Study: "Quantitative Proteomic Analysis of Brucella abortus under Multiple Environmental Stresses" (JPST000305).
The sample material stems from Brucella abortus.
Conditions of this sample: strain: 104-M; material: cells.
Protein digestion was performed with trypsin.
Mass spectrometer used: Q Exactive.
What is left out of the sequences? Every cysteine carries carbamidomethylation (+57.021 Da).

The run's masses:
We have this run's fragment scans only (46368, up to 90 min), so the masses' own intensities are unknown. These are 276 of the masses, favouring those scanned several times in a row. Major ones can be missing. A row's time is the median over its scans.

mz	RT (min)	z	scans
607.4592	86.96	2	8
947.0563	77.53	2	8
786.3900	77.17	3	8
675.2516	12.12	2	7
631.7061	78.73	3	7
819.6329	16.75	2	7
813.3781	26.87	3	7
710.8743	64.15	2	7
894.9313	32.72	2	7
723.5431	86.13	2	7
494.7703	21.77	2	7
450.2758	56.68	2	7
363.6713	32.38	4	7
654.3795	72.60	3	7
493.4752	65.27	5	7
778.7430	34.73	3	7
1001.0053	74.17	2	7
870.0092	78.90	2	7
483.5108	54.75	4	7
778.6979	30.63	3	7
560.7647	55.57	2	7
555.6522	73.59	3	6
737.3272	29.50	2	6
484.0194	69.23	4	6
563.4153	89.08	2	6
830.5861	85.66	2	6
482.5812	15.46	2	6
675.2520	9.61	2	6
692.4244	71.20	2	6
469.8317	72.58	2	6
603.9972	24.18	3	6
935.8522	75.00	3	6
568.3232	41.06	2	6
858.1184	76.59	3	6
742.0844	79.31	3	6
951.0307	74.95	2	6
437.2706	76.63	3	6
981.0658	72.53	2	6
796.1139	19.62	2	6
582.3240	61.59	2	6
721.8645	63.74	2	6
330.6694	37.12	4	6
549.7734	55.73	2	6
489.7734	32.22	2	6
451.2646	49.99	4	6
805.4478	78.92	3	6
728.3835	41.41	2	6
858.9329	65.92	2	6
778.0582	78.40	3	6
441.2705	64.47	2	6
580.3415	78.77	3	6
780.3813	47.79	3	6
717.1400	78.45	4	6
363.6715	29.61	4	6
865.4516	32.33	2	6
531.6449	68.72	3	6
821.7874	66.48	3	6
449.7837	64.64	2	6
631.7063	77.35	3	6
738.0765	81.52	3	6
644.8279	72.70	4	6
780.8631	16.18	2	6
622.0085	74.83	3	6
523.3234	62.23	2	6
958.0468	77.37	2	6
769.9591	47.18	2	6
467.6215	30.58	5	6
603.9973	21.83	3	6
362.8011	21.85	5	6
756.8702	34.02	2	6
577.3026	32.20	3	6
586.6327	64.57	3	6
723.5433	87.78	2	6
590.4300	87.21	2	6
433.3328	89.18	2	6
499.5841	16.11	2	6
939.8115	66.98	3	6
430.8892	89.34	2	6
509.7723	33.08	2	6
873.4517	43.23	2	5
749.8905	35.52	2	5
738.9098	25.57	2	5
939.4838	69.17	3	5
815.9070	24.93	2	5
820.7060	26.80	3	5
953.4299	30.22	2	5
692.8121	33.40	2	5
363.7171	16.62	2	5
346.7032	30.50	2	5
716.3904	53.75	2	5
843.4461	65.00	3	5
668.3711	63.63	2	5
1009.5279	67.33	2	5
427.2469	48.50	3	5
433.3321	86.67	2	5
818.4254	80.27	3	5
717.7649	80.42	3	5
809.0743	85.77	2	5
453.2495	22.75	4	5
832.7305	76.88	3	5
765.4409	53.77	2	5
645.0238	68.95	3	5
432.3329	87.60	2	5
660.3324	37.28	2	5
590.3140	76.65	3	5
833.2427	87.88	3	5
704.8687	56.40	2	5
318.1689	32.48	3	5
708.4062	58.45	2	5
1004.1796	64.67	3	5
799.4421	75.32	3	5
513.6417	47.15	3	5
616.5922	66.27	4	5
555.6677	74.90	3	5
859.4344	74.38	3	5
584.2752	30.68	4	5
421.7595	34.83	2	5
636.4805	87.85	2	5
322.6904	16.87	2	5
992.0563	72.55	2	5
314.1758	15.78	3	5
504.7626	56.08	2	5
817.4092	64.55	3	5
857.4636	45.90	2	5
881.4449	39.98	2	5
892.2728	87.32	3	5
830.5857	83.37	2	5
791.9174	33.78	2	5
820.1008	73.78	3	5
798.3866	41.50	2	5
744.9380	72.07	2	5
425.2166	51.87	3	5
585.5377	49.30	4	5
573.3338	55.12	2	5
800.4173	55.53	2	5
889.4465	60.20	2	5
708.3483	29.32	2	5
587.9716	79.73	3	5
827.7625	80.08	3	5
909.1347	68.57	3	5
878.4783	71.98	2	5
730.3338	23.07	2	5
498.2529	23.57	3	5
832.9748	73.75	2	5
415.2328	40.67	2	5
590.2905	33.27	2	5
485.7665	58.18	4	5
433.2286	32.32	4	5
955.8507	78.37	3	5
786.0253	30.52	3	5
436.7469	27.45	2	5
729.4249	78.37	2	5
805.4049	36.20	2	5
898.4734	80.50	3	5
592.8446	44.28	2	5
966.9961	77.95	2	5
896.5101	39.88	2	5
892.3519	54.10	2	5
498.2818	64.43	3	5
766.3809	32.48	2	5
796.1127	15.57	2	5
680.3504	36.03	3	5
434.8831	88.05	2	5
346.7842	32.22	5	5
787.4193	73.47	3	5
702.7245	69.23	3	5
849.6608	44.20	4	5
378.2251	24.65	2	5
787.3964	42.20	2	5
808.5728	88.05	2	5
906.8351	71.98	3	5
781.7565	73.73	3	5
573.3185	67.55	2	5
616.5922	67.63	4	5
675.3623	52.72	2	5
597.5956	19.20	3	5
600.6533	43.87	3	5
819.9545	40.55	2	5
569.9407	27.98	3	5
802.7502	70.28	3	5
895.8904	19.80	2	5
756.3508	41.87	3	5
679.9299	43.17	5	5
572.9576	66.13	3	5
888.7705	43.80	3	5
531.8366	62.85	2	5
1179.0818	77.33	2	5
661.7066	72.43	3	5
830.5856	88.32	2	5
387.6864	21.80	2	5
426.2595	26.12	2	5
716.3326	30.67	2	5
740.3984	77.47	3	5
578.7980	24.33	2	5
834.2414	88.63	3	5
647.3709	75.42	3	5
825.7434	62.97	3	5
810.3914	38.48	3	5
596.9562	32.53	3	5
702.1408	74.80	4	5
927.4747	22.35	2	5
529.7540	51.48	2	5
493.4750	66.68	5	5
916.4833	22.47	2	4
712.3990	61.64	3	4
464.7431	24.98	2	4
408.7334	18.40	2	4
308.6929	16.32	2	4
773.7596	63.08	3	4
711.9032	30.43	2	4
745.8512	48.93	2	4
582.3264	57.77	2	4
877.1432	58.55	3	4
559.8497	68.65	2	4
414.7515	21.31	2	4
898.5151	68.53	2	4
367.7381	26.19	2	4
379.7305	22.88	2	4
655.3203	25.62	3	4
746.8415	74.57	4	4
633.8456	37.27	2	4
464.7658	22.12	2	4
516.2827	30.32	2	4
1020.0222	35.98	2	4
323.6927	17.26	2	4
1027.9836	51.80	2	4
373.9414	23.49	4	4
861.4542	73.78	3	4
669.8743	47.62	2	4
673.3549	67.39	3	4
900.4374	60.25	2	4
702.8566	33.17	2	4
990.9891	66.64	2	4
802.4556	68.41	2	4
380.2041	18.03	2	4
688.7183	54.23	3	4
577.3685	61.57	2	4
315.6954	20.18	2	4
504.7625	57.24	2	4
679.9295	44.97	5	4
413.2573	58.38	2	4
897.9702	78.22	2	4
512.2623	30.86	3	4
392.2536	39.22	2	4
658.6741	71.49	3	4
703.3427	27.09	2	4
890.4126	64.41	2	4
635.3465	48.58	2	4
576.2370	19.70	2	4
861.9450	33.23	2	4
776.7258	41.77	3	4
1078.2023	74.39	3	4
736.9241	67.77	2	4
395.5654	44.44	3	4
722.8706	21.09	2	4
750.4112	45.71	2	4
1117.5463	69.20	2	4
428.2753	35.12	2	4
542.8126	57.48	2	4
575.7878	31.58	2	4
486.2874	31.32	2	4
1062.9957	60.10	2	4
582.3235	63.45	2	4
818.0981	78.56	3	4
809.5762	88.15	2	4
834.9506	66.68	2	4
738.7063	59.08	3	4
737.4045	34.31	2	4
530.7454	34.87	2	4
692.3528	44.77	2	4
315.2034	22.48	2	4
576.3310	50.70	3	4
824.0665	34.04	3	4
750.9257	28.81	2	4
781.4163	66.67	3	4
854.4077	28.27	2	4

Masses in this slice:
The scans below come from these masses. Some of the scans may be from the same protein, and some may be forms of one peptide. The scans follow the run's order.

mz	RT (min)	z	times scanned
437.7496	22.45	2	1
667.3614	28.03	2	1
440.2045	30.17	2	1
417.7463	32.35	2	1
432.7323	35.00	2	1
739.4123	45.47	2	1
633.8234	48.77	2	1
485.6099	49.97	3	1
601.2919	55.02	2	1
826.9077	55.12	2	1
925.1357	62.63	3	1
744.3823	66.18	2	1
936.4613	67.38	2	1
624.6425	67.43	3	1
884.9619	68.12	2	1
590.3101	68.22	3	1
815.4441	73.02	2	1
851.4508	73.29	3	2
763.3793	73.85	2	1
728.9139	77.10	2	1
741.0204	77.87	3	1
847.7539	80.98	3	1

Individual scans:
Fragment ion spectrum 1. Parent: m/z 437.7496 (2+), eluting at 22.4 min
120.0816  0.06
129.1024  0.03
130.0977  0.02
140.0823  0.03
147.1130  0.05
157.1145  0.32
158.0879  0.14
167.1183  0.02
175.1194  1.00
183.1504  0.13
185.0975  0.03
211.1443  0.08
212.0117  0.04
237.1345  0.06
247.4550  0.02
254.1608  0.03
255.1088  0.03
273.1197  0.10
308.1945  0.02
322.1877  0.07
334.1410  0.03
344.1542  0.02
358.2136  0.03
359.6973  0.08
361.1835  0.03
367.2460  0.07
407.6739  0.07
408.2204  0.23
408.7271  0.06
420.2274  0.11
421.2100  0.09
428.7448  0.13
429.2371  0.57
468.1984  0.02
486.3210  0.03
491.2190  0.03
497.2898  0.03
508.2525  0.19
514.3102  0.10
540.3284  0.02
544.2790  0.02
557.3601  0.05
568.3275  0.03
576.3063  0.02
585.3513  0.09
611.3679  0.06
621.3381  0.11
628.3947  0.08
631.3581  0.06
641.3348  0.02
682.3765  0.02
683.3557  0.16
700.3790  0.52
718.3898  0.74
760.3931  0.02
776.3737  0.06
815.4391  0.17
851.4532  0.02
Top hit: RPIFADR
Certainty: 99%
Fragment matches:
- 120.0816: imm(F)
- 175.1194: y1
- 183.1504: internal PI-CO
- 211.1443: internal PI
- 237.1345: b2-NH3
- 254.1608: b2
- 273.1197: y2-NH3
- 334.1410: internal FAD
- 344.1542: y3-NH3
- 358.2136: internal PIF
- 359.6973: y6^2
- 361.1835: y3
- 367.2460: b3
- 428.7448: p-H2O^2
- 429.2371: p-NH3^2
- 486.3210: a4
- 497.2898: b4-NH3
- 508.2525: y4
- 514.3102: b4
- 544.2790: internal PIFAD
- 557.3601: a5
- 568.3275: b5-NH3
- 585.3513: b5
- 621.3381: y5
- 683.3557: b6-NH3
- 700.3790: b6
- 718.3898: y6

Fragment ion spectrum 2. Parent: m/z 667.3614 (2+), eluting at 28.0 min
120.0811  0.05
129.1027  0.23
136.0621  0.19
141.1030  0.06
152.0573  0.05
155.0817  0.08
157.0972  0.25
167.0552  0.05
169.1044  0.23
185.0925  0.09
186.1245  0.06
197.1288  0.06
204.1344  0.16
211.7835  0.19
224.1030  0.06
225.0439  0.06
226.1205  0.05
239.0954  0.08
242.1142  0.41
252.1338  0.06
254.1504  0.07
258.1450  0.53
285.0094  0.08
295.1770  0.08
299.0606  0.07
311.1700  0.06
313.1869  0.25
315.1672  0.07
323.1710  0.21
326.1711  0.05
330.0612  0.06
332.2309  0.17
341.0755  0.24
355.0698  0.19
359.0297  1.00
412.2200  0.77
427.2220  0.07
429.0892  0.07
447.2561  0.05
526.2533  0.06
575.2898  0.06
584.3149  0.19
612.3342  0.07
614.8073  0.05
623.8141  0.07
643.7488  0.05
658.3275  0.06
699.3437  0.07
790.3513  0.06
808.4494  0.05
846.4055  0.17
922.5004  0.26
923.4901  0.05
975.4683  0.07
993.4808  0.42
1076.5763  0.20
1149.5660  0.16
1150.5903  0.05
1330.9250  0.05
Top hit: GKPVETPVNPGPAA
Certainty: 90%
Fragment matches:
- 186.1245: b2
- 226.1205: internal GPA
- 252.1338: internal PGP
- 258.1450: y3
- 311.1700: internal PVN
- 315.1672: y4
- 323.1710: internal PGPA
- 326.1711: internal PVE
- 412.2200: y5
- 427.2220: internal PVET
- 612.3342: b6
- 808.4494: b8
- 922.5004: b9
- 1076.5763: b11
Likely co-fragmented peptide: SPGVFFDHDKGK (2+, m/z 667.33): b2 185.0925, y2 204.1344, b3 242.1142, y3 332.2309, y4 447.2561, y5 584.3149, y6 699.3437, y7 846.4055, y8 993.4808, y10 1149.5660

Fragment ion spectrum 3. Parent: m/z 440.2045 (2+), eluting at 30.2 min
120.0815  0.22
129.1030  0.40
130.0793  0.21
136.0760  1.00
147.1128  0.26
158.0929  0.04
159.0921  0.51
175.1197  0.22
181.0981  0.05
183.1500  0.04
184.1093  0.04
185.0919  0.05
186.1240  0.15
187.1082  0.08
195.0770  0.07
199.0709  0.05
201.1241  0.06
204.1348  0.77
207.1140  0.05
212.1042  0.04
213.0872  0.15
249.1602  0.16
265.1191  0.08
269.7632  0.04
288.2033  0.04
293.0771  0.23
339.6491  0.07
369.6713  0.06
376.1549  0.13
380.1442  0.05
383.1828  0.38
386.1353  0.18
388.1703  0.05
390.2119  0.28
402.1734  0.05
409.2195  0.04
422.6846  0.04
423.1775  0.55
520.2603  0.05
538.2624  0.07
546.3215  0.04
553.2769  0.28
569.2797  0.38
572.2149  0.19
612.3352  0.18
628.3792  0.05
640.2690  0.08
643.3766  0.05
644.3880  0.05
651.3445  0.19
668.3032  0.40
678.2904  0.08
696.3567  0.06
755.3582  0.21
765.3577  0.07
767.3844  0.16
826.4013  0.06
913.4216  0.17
Top hit: NPDYWGK
Certainty: 99%
Fragment matches:
- 129.1030: y1-H2O
- 136.0760: imm(Y)
- 147.1128: y1
- 159.0921: imm(W)
- 184.1093: a2
- 185.0919: internal PD-CO
- 186.1240: y2-H2O
- 187.1082: y2-NH3
- 195.0770: b2-NH3
- 204.1348: y2
- 212.1042: b2
- 213.0872: internal PD
- 383.1828: y6^2
- 390.2119: y3
- 553.2769: y4
- 668.3032: y5
- 765.3577: y6

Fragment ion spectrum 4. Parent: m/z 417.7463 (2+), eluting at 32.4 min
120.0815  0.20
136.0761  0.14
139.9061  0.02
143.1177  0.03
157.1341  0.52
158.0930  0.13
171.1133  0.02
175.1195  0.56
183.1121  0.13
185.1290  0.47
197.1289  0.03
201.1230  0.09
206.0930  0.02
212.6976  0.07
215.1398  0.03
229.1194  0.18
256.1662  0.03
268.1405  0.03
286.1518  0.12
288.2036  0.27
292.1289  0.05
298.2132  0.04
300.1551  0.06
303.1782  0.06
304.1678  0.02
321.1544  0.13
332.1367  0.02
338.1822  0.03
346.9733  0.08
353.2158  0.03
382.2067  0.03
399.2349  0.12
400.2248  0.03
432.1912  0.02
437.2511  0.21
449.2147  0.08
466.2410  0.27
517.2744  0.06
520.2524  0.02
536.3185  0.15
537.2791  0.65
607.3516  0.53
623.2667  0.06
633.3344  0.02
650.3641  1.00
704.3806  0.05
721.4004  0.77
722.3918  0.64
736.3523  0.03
Top hit: IALAYQR
Certainty: 70%
Close rivals: IAIAYQR (25%)
Fragment matches (first sequence):
- 136.0761: imm(Y)
- 157.1341: a2
- 158.0930: y1-NH3
- 175.1195: y1
- 185.1290: b2
- 256.1662: internal ALA
- 286.1518: y2-NH3
- 292.1289: internal YQ
- 298.2132: b3
- 303.1782: y2
- 449.2147: y3-NH3
- 466.2410: y3
- 520.2524: y4-NH3
- 537.2791: y4
- 633.3344: y5-NH3
- 650.3641: y5
- 704.3806: y6-NH3
- 721.4004: y6

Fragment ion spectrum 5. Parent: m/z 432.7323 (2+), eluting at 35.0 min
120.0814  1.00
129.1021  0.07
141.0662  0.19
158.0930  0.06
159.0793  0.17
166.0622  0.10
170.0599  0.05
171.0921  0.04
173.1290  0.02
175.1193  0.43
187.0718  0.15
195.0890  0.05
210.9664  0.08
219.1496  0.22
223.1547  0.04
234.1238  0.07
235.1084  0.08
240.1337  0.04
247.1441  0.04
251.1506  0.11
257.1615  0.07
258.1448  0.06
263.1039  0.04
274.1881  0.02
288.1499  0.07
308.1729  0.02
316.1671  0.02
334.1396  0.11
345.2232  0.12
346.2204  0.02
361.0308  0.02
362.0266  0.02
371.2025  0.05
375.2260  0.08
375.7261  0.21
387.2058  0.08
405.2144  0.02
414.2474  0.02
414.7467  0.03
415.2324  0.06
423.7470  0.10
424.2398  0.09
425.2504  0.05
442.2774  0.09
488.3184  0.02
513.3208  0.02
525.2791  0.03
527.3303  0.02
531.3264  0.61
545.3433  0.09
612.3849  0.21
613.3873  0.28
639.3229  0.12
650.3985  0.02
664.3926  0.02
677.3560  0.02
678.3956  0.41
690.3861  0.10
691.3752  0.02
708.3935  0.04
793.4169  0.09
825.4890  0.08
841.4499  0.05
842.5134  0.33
Top hit: ADFVSAVR
Certainty: 99%
Fragment matches:
- 120.0814: imm(F)
- 158.0930: y1-NH3
- 159.0793: a2
- 175.1193: y1
- 187.0718: b2
- 219.1496: internal FV-CO
- 235.1084: internal DF-CO
- 240.1337: internal VSA-H2O
- 247.1441: internal FV
- 257.1615: y2-NH3
- 258.1448: internal VSA
- 263.1039: internal DF
- 274.1881: y2
- 334.1396: b3
- 345.2232: y3
- 405.2144: internal FVSA
- 414.2474: y4-H2O
- 415.2324: y4-NH3
- 513.3208: y5-H2O
- 531.3264: y5
- 678.3956: y6
- 793.4169: y7

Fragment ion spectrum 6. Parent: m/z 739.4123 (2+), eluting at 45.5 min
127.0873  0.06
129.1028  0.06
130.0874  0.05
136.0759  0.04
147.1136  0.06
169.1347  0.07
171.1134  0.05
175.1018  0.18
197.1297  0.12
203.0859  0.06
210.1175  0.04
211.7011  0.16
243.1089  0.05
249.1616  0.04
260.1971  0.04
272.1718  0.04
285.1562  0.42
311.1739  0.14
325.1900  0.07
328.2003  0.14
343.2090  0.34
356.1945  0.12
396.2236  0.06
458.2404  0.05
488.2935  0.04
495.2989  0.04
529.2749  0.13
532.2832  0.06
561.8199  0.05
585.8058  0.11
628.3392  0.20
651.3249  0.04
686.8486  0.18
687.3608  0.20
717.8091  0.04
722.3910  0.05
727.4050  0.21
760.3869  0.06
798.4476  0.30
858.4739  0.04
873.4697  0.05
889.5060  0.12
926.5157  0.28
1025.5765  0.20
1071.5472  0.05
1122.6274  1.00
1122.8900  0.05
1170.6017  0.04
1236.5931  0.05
Top hit: LGNAPVQAVVADAPR
Certainty: 99%
Fragment matches:
- 169.1347: internal PV-CO
- 171.1134: b2
- 197.1297: internal PV
- 243.1089: internal GNA
- 272.1718: y2
- 285.1562: b3
- 325.1900: internal PVQ
- 328.2003: a4
- 343.2090: y3
- 356.1945: b4
- 396.2236: internal APVQ
- 458.2404: y4
- 529.2749: y5
- 561.8199: y11^2
- 628.3392: y6
- 727.4050: y7
- 798.4476: y8
- 926.5157: y9
- 1025.5765: y10
- 1122.6274: y11

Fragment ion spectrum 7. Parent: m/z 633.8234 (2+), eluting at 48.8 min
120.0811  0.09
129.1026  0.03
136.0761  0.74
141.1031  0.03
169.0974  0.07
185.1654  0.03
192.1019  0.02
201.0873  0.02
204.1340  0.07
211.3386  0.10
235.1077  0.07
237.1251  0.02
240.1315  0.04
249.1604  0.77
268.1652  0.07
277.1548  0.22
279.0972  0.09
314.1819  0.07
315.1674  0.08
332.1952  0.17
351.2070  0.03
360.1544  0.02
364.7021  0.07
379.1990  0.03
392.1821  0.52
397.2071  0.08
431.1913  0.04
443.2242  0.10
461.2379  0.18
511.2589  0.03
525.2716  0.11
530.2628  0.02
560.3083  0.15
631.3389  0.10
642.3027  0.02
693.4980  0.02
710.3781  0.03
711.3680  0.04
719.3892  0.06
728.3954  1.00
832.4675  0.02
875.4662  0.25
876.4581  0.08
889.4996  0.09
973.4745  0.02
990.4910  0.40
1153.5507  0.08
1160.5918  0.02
Top hit: LYDFPAVEQGK
Certainty: 99%
Fragment matches:
- 120.0811: imm(F)
- 129.1026: y1-H2O
- 136.0761: imm(Y)
- 141.1031: internal PA-CO
- 169.0974: internal PA
- 204.1340: y2
- 249.1604: a2
- 268.1652: internal PAV
- 277.1548: b2
- 279.0972: internal YD
- 314.1819: y3-H2O
- 315.1674: y3-NH3
- 332.1952: y3
- 360.1544: internal DFP
- 364.7021: y7^2
- 392.1821: b3
- 397.2071: internal PAVE
- 431.1913: internal DFPA
- 443.2242: y4-H2O
- 461.2379: y4
- 525.2716: internal PAVEQ
- 560.3083: y5
- 631.3389: y6
- 710.3781: y7-H2O
- 711.3680: y7-NH3
- 728.3954: y7
- 875.4662: y8
- 973.4745: y9-NH3
- 990.4910: y9
- 1153.5507: y10

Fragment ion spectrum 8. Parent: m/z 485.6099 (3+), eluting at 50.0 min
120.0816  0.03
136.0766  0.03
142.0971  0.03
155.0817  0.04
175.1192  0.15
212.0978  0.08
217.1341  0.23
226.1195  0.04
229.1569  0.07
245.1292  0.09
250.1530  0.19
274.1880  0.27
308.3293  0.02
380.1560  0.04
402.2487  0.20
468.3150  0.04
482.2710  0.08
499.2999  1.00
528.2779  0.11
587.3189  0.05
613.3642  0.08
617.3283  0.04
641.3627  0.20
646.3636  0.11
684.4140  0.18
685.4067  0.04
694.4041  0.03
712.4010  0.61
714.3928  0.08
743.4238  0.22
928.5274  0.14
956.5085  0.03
Top hit: ERELLAPFPGAVR
Certainty: 99%
Fragment matches:
- 120.0816: imm(F)
- 155.0817: internal PG
- 175.1192: y1
- 217.1341: internal PF-CO
- 226.1195: internal PGA
- 245.1292: internal PF
- 250.1530: y5^2
- 274.1880: y2
- 402.2487: y4
- 482.2710: y5-NH3
- 499.2999: y5
- 528.2779: b4
- 613.3642: a5
- 641.3627: b5
- 646.3636: y6
- 712.4010: b6
- 743.4238: y7

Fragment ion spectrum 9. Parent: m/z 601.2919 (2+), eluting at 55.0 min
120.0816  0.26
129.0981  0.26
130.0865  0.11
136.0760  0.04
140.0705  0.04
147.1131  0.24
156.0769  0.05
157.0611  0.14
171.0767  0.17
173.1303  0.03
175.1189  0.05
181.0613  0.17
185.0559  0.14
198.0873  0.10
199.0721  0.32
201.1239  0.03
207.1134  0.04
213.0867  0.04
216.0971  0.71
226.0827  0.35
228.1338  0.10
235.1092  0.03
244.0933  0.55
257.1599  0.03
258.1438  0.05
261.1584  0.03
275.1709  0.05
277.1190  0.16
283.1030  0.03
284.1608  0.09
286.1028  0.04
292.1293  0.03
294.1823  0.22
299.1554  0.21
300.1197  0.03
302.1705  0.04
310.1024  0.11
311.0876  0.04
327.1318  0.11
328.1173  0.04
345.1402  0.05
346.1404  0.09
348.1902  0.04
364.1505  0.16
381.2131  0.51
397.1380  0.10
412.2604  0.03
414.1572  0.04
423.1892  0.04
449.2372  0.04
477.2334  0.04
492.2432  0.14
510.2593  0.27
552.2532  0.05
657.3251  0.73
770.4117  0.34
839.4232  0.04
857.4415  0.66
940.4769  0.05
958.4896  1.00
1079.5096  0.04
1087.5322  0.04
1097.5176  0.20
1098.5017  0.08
Top hit: NETSLFESFK
Certainty: 99%
Fragment matches:
- 120.0816: imm(F)
- 130.0865: y1-NH3
- 147.1131: y1
- 173.1303: internal SL-CO
- 201.1239: internal SL
- 207.1134: internal SF-CO
- 216.0971: a2
- 226.0827: b2-H2O
- 235.1092: internal SF
- 244.0933: b2
- 261.1584: internal LF
- 277.1190: internal FE
- 284.1608: internal TSL-H2O
- 294.1823: y2
- 302.1705: internal TSL
- 327.1318: b3-H2O
- 328.1173: b3-NH3
- 345.1402: b3
- 346.1404: internal FES-H2O
- 348.1902: internal SLF
- 364.1505: internal FES
- 381.2131: y3
- 449.2372: internal TSLF
- 477.2334: internal SLFE
- 492.2432: y4-H2O
- 510.2593: y4
- 657.3251: y5
- 770.4117: y6
- 839.4232: y7-H2O
- 857.4415: y7
- 940.4769: y8-H2O
- 958.4896: y8
- 1087.5322: y9

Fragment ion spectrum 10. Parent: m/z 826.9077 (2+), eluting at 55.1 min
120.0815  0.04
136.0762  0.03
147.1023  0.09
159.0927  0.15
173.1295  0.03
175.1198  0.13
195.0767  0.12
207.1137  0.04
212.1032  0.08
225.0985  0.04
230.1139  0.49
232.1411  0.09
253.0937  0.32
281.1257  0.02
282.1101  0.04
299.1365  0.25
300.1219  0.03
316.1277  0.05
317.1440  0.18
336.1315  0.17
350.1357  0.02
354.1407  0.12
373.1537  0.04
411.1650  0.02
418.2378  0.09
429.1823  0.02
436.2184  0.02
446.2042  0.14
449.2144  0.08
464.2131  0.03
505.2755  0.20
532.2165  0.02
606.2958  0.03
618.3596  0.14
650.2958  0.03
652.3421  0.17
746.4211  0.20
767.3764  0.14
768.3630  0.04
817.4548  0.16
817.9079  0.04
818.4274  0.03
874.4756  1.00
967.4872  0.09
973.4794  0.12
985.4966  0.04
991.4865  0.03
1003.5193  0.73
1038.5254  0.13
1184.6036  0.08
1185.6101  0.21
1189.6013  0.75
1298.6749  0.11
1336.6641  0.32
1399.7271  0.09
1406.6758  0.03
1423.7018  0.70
Top hit: TQSFWEGAQLSSVGR
Certainty: 99%
Fragment matches:
- 120.0815: imm(F)
- 159.0927: imm(W)
- 175.1198: y1
- 212.1032: b2-H2O
- 230.1139: b2
- 232.1411: y2
- 299.1365: b3-H2O
- 300.1219: b3-NH3
- 316.1277: internal WE
- 317.1440: b3
- 373.1537: internal WEG
- 418.2378: y4
- 436.2184: a4
- 446.2042: b4-H2O
- 464.2131: b4
- 505.2755: y5
- 618.3596: y6
- 650.2958: b5
- 746.4211: y7
- 767.3764: y14-H2O^2
- 817.4548: y8
- 817.9079: p-H2O^2
- 874.4756: y9
- 1003.5193: y10
- 1189.6013: y11
- 1336.6641: y12
- 1406.6758: y13-NH3
- 1423.7018: y13

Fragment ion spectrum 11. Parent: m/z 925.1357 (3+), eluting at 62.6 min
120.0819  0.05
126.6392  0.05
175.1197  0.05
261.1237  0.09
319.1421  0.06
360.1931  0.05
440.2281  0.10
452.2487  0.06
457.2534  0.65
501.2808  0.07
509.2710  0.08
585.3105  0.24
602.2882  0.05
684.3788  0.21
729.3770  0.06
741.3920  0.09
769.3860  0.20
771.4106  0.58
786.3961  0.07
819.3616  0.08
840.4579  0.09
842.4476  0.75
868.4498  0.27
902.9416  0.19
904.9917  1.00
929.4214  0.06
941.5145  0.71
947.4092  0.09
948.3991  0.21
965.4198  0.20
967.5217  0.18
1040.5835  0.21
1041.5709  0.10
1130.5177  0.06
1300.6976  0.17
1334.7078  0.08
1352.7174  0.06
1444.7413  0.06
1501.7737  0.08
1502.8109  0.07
Top hit: DTFGNSTLEPPIGSGPYVVASVQPGQR
Certainty: 99%
Fragment matches:
- 120.0819: imm(F)
- 175.1197: y1
- 261.1237: internal PY
- 319.1421: internal FGN
- 360.1931: internal PYV
- 440.2281: y4-NH3
- 452.2487: internal PPIGS
- 457.2534: y4
- 509.2710: internal PPIGSG
- 585.3105: y5
- 684.3788: y6
- 771.4106: y7
- 842.4476: y8
- 904.9917: y18^2
- 941.5145: y9
- 947.4092: b9-H2O
- 948.3991: b9-NH3
- 965.4198: b9
- 1040.5835: y10
- 1300.6976: y12
- 1444.7413: y14
- 1501.7737: y15

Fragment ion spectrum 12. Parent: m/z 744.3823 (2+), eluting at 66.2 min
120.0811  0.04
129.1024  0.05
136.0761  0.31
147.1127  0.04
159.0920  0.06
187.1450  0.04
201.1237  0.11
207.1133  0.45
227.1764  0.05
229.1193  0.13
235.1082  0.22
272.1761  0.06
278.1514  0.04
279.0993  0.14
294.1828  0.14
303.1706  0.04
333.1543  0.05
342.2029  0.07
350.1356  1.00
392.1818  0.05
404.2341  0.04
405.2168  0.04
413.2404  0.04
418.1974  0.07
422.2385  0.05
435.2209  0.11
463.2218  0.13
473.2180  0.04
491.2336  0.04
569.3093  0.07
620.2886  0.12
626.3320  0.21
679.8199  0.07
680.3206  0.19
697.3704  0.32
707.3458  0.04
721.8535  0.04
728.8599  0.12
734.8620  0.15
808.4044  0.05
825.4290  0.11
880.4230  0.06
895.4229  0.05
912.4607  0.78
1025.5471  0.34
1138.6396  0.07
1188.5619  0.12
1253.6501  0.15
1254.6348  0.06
Top hit: AYDLLSQAGFQFK
Certainty: 99%
Fragment matches:
- 120.0811: imm(F)
- 129.1024: y1-H2O
- 136.0761: imm(Y)
- 147.1127: y1
- 201.1237: internal LS
- 207.1133: a2
- 227.1764: internal LL
- 229.1193: internal DL
- 235.1082: b2
- 279.0993: internal YD
- 294.1828: y2
- 333.1543: internal GFQ
- 342.2029: internal DLL
- 350.1356: b3
- 392.1818: internal YDL
- 404.2341: y3-H2O
- 405.2168: y3-NH3
- 422.2385: y3
- 463.2218: b4
- 569.3093: y4
- 626.3320: y5
- 697.3704: y6
- 808.4044: y7-NH3
- 825.4290: y7
- 912.4607: y8
- 1025.5471: y9
- 1138.6396: y10
- 1253.6501: y11

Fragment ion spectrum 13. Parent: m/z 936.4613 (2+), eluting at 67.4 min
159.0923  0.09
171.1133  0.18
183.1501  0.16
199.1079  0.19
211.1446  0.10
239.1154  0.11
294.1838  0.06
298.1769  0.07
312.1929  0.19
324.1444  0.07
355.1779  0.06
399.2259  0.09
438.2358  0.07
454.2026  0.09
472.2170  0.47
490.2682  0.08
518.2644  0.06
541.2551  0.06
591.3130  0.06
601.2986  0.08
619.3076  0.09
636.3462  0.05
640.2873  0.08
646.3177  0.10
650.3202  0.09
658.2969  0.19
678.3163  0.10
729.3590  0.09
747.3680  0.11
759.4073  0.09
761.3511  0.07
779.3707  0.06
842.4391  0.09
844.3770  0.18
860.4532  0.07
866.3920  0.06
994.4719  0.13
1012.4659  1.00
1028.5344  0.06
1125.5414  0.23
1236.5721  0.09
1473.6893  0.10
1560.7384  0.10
Top hit: TPLSGYQLPAWWHTSQ
Certainty: 99%
Fragment matches:
- 159.0923: imm(W)
- 171.1133: a2
- 183.1501: internal PL-CO
- 199.1079: b2
- 211.1446: internal PL
- 239.1154: internal HT
- 294.1838: b3-H2O
- 298.1769: internal PLS
- 312.1929: b3
- 324.1444: internal WH
- 355.1779: internal PAW
- 399.2259: b4
- 438.2358: b5-H2O
- 454.2026: y4-H2O
- 472.2170: y4
- 518.2644: internal PLSGY
- 541.2551: internal PAWW
- 591.3130: a6
- 601.2986: b6-H2O
- 619.3076: b6
- 640.2873: y5-H2O
- 646.3177: internal PLSGYQ
- 658.2969: y5
- 678.3163: internal PAWWH
- 729.3590: b7-H2O
- 747.3680: b7
- 842.4391: b8-H2O
- 844.3770: y6
- 860.4532: b8
- 1012.4659: y8
- 1028.5344: b10
- 1125.5414: y9
- 1236.5721: y10-NH3
- 1473.6893: y12
- 1560.7384: y13

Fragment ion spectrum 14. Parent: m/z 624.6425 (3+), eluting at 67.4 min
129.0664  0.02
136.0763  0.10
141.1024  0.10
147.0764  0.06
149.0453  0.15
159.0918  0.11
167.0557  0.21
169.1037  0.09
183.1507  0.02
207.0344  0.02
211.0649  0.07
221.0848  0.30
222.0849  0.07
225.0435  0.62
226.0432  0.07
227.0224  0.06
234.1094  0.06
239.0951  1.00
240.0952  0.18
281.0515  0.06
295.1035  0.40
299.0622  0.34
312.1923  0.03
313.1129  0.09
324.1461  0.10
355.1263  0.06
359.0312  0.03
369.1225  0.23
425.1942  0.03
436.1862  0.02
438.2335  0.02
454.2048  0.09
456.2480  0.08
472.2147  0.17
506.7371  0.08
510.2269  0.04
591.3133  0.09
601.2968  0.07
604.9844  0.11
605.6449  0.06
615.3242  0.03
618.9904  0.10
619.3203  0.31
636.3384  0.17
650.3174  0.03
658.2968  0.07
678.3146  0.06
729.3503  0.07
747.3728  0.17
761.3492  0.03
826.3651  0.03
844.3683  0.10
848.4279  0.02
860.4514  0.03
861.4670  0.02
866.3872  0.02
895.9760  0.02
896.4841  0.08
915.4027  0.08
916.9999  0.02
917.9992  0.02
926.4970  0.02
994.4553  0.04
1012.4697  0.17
Same neutral mass as scan 13, at another charge and at about the same time. Shared peaks include that scan's b3, b6, b7, b8, y4, y5, y6 and y8.
Top hit: TPLSGYQLPAWWHTSQ
Certainty: 99%
Fragment matches:
- 129.0664: y1-H2O
- 136.0763: imm(Y)
- 147.0764: y1
- 159.0918: imm(W)
- 234.1094: y2
- 312.1923: b3
- 425.1942: internal WHT
- 436.1862: internal SGYQ
- 438.2335: b5-H2O
- 454.2048: y4-H2O
- 456.2480: b5
- 472.2147: y4
- 506.7371: y8^2
- 510.2269: internal WWH
- 591.3133: a6
- 601.2968: b6-H2O
- 619.3203: b6
- 658.2968: y5
- 678.3146: internal PAWWH
- 729.3503: b7-H2O
- 747.3728: b7
- 826.3651: y6-H2O
- 844.3683: y6
- 860.4514: b8
- 915.4027: y7
- 994.4553: y8-H2O
- 1012.4697: y8

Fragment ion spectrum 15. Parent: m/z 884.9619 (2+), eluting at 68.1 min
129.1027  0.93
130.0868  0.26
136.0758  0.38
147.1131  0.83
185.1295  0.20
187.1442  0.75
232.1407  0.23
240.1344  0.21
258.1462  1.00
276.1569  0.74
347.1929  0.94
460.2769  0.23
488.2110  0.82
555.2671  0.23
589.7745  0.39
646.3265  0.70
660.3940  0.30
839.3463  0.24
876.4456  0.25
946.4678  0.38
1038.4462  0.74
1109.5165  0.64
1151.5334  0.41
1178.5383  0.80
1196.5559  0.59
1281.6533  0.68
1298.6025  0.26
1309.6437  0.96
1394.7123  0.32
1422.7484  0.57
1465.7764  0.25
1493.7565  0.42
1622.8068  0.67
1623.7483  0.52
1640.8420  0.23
Top hit: SRDEPFTLYSLLAEK
Certainty: 99%
Fragment matches:
- 129.1027: y1-H2O
- 130.0868: y1-NH3
- 136.0758: imm(Y)
- 147.1131: y1
- 185.1295: internal LA
- 258.1462: y2-H2O
- 276.1569: y2
- 347.1929: y3
- 460.2769: y4
- 488.2110: b4
- 555.2671: b9^2
- 589.7745: b10-H2O^2
- 646.3265: b11-H2O^2
- 660.3940: y6
- 876.4456: p-NH3^2
- 946.4678: b8
- 1178.5383: b10-H2O
- 1196.5559: b10
- 1281.6533: a11
- 1309.6437: b11
- 1465.7764: a13
- 1493.7565: b13
- 1622.8068: b14

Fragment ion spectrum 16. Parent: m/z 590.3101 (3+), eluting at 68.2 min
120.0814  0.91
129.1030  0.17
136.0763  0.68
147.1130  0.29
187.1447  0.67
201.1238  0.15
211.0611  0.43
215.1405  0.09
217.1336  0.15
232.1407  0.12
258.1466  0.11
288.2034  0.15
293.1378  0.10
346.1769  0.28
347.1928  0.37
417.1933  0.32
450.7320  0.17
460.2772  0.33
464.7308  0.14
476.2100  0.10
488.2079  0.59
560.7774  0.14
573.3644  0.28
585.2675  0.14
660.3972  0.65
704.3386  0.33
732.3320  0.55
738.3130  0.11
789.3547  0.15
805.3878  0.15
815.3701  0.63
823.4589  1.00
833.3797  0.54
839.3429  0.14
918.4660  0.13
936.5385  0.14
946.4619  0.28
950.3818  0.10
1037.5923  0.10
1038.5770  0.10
Same neutral mass as scan 15, at another charge and at about the same time. The peaks in common include that scan's b4, b8, y1, y3, y4 and y6.
Top hit: SRDEPFTLYSLLAEK
Certainty: 99%
Fragment matches:
- 120.0814: imm(F)
- 129.1030: y1-H2O
- 136.0763: imm(Y)
- 147.1130: y1
- 187.1447: internal TL-CO
- 201.1238: internal SL
- 215.1405: internal TL
- 258.1466: y2-H2O
- 293.1378: b5^2
- 346.1769: internal PFT
- 347.1928: y3
- 417.1933: b7^2
- 460.2772: y4
- 464.7308: b8-H2O^2
- 488.2079: b4
- 573.3644: y5
- 585.2675: b5
- 660.3972: y6
- 704.3386: a6
- 732.3320: b6
- 805.3878: a7
- 815.3701: b7-H2O
- 823.4589: y7
- 833.3797: b7
- 918.4660: a8
- 936.5385: y8
- 946.4619: b8
- 1037.5923: y9

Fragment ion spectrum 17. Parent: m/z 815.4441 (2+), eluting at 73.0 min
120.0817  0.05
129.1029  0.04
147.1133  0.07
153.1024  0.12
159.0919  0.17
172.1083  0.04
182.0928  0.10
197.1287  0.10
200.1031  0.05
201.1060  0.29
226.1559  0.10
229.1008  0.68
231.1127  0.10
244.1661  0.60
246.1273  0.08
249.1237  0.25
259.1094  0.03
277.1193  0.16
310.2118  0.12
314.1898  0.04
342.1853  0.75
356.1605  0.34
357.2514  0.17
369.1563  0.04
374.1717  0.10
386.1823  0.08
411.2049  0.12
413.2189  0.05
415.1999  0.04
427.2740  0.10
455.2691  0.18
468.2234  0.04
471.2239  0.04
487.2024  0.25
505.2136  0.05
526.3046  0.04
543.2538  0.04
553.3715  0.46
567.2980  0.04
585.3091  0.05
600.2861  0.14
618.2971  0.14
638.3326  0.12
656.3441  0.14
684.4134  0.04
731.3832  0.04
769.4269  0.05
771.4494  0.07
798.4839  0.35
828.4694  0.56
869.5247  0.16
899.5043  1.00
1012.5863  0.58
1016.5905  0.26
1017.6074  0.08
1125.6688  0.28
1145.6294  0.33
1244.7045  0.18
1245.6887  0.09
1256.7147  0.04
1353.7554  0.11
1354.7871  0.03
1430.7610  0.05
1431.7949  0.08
Top hit: EFPMLIAGSMPVLPK
Certainty: 99%
Fragment matches:
- 120.0817: imm(F)
- 129.1029: y1-H2O
- 147.1133: y1
- 197.1287: internal PV
- 201.1060: internal PM-CO
- 226.1559: y2-H2O
- 229.1008: internal PM
- 244.1661: y2
- 249.1237: a2
- 259.1094: b2-H2O
- 277.1193: b2
- 310.2118: internal PVL
- 342.1853: internal PML
- 356.1605: b3-H2O
- 357.2514: y3
- 374.1717: b3
- 415.1999: internal SMPV
- 455.2691: internal PMLI
- 487.2024: b4-H2O
- 505.2136: b4
- 526.3046: internal PMLIA
- 553.3715: y5
- 600.2861: b5-H2O
- 618.2971: b5
- 684.4134: y6
- 731.3832: b6
- 771.4494: y7
- 828.4694: y8
- 899.5043: y9
- 1012.5863: y10
- 1125.6688: y11
- 1256.7147: y12
- 1353.7554: y13

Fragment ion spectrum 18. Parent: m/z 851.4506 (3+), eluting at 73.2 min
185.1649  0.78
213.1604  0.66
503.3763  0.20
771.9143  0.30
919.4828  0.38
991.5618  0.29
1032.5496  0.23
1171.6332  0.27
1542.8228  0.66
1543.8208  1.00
Top hit: VLISGDYYVPLYHLPYQWVAR
Certainty: 60%
Fragment matches:
- 185.1649: a2
- 213.1604: b2
- 771.9143: y12^2
- 919.4828: y7
- 1032.5496: y8
- 1542.8228: y12
- 1543.8208: y12 M+1

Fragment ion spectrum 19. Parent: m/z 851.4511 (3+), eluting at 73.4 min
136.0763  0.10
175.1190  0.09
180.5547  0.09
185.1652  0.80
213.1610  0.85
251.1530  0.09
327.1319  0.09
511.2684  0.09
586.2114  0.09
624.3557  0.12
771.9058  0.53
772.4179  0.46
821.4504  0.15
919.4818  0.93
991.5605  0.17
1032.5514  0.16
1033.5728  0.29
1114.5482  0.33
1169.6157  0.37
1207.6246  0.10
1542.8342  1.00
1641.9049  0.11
Top hit: VLISGDYYVPLYHLPYQWVAR
Certainty: 90%
Fragment matches:
- 136.0763: imm(Y)
- 175.1190: y1
- 185.1652: a2
- 213.1610: b2
- 251.1530: internal HL
- 327.1319: internal YY
- 511.2684: internal PLYH
- 624.3557: internal PLYHL
- 771.9058: y12^2
- 821.4504: y13^2
- 919.4818: y7
- 1032.5514: y8
- 1169.6157: y9
- 1542.8342: y12
- 1641.9049: y13

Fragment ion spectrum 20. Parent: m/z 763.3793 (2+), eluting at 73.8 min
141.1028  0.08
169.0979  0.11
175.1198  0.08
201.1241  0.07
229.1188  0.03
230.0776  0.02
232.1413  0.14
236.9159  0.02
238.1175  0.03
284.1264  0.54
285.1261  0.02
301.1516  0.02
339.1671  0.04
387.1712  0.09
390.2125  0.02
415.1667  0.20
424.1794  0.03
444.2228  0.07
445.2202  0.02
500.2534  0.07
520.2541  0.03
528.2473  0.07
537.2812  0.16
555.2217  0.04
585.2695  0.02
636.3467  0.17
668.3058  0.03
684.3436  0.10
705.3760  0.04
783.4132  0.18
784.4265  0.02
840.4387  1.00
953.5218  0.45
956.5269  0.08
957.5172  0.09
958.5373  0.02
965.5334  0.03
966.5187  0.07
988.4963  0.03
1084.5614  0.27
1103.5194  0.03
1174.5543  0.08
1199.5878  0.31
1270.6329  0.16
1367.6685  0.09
Top hit: GTPADMLGFVFNTR
Certainty: 99%
Fragment matches:
- 141.1028: internal PA-CO
- 169.0979: internal PA
- 175.1198: y1
- 238.1175: b3-H2O
- 284.1264: internal PAD
- 390.2125: y3
- 415.1667: internal PADM
- 424.1794: b5-H2O
- 520.2541: y4-NH3
- 528.2473: internal PADML
- 537.2812: y4
- 555.2217: b6-H2O
- 585.2695: internal PADMLG
- 636.3467: y5
- 668.3058: b7-H2O
- 684.3436: y12^2
- 783.4132: y6
- 840.4387: y7
- 953.5218: y8
- 1084.5614: y9
- 1199.5878: y10
- 1270.6329: y11
- 1367.6685: y12

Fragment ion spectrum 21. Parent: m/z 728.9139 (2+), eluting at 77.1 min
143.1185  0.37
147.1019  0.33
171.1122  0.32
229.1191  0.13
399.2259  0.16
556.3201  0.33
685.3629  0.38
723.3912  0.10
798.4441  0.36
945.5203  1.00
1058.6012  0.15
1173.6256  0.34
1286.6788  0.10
Top hit: GILDIFIEGNPIR
Certainty: 99%
Fragment matches:
- 143.1185: a2
- 171.1122: b2
- 229.1191: internal LD
- 399.2259: b4
- 556.3201: y5
- 685.3629: y6
- 798.4441: y7
- 945.5203: y8
- 1058.6012: y9
- 1173.6256: y10

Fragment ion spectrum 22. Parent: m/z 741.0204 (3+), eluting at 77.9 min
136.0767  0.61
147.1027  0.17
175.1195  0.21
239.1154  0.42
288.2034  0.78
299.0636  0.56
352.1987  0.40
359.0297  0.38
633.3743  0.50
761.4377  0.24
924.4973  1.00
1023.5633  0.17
Top hit: GLYNDGEFGNMVYQTLMLR
Certainty: 90%
Fragment matches:
- 136.0767: imm(Y)
- 175.1195: y1
- 288.2034: y2
- 633.3743: y5
- 761.4377: y6
- 924.4973: y7
- 1023.5633: y8

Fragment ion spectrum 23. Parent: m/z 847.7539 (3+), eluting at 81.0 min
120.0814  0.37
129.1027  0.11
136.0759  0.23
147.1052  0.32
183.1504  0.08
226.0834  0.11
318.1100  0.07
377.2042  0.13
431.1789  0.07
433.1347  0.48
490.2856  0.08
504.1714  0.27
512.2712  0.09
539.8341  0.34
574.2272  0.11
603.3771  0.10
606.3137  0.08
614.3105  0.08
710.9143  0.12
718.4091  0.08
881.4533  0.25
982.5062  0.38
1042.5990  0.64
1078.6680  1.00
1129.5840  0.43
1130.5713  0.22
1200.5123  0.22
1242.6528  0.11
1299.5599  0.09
Top hit: WSDGQPVTVDDVLFTYDILTEK
Certainty: 90%
Fragment matches:
- 120.0814: imm(F)
- 129.1027: y1-H2O
- 136.0759: imm(Y)
- 377.2042: y3
- 431.1789: internal TVDD
- 490.2856: y4
- 512.2712: internal PVTVD
- 574.2272: b5
- 603.3771: y5
- 718.4091: y6
- 881.4533: y7
- 982.5062: y8
- 1129.5840: y9
- 1200.5123: b11
- 1242.6528: y10
- 1299.5599: b12

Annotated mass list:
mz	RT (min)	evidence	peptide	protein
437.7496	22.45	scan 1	RPIFADR	BruAb2_0648
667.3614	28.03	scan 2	GKPVETPVNPGPAA	Hypothetical transcriptional regulator NosR (Q576Z1)
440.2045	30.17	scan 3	NPDYWGK	BruAb2_0648
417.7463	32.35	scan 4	IALAYQR (I or L uncertain)	BruAb2_0648
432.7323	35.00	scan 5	ADFVSAVR	BruAb2_0648
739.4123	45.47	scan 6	LGNAPVQAVVADAPR	Hypothetical transcriptional regulator NosR (Q576Z1)
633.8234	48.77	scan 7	LYDFPAVEQGK	BruAb2_0648
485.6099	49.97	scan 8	ERELLAPFPGAVR	BruAb2_0648
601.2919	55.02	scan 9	NETSLFESFK	BruAb2_0648
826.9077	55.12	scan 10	TQSFWEGAQLSSVGR	BruAb2_0648
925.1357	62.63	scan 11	DTFGNSTLEPPIGSGPYVVASVQPGQR	BruAb2_0648
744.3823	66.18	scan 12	AYDLLSQAGFQFK	BruAb2_0648
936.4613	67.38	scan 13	TPLSGYQLPAWWHTSQ	BruAb2_0648
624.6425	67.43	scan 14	TPLSGYQLPAWWHTSQ	BruAb2_0648
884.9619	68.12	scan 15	SRDEPFTLYSLLAEK	BruAb2_0648
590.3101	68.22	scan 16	SRDEPFTLYSLLAEK	BruAb2_0648
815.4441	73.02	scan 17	EFPMLIAGSMPVLPK	BruAb2_0648
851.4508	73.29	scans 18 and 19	VLISGDYYVPLYHLPYQWVAR	BruAb2_0648
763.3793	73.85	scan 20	GTPADMLGFVFNTR	BruAb2_0648
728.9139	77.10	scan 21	GILDIFIEGNPIR	BruAb2_0648
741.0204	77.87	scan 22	GLYNDGEFGNMVYQTLMLR	BruAb2_0648
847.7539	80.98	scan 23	WSDGQPVTVDDVLFTYDILTEK	BruAb2_0648

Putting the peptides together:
- Scans 1, 3, 4, 5, 7, 8, 9, 10, 11, 12, 13, 14, 15, 16, 17, 19, 20, 21, 22 and 23: 18 peptides of Putative binding protein BruAb2_0648 (BruAb2_0648, Q577X5). These scans cover residues 92-125, 145-166, 200-214, 220-246, 252-258, 279-288, 290-302, 306-316, 325-345, 372-386, 392-404, 430-442, 468-474, 558-565, 570-590 and 600-615 of its 615 residues. Scan 18 may belong here too.
- Scans 2 and 6: 2 peptides of Hypothetical transcriptional regulator NosR (BruAb2_0906, Q576Z1). These scans cover residues 205-219 and 774-787 of its 787 residues.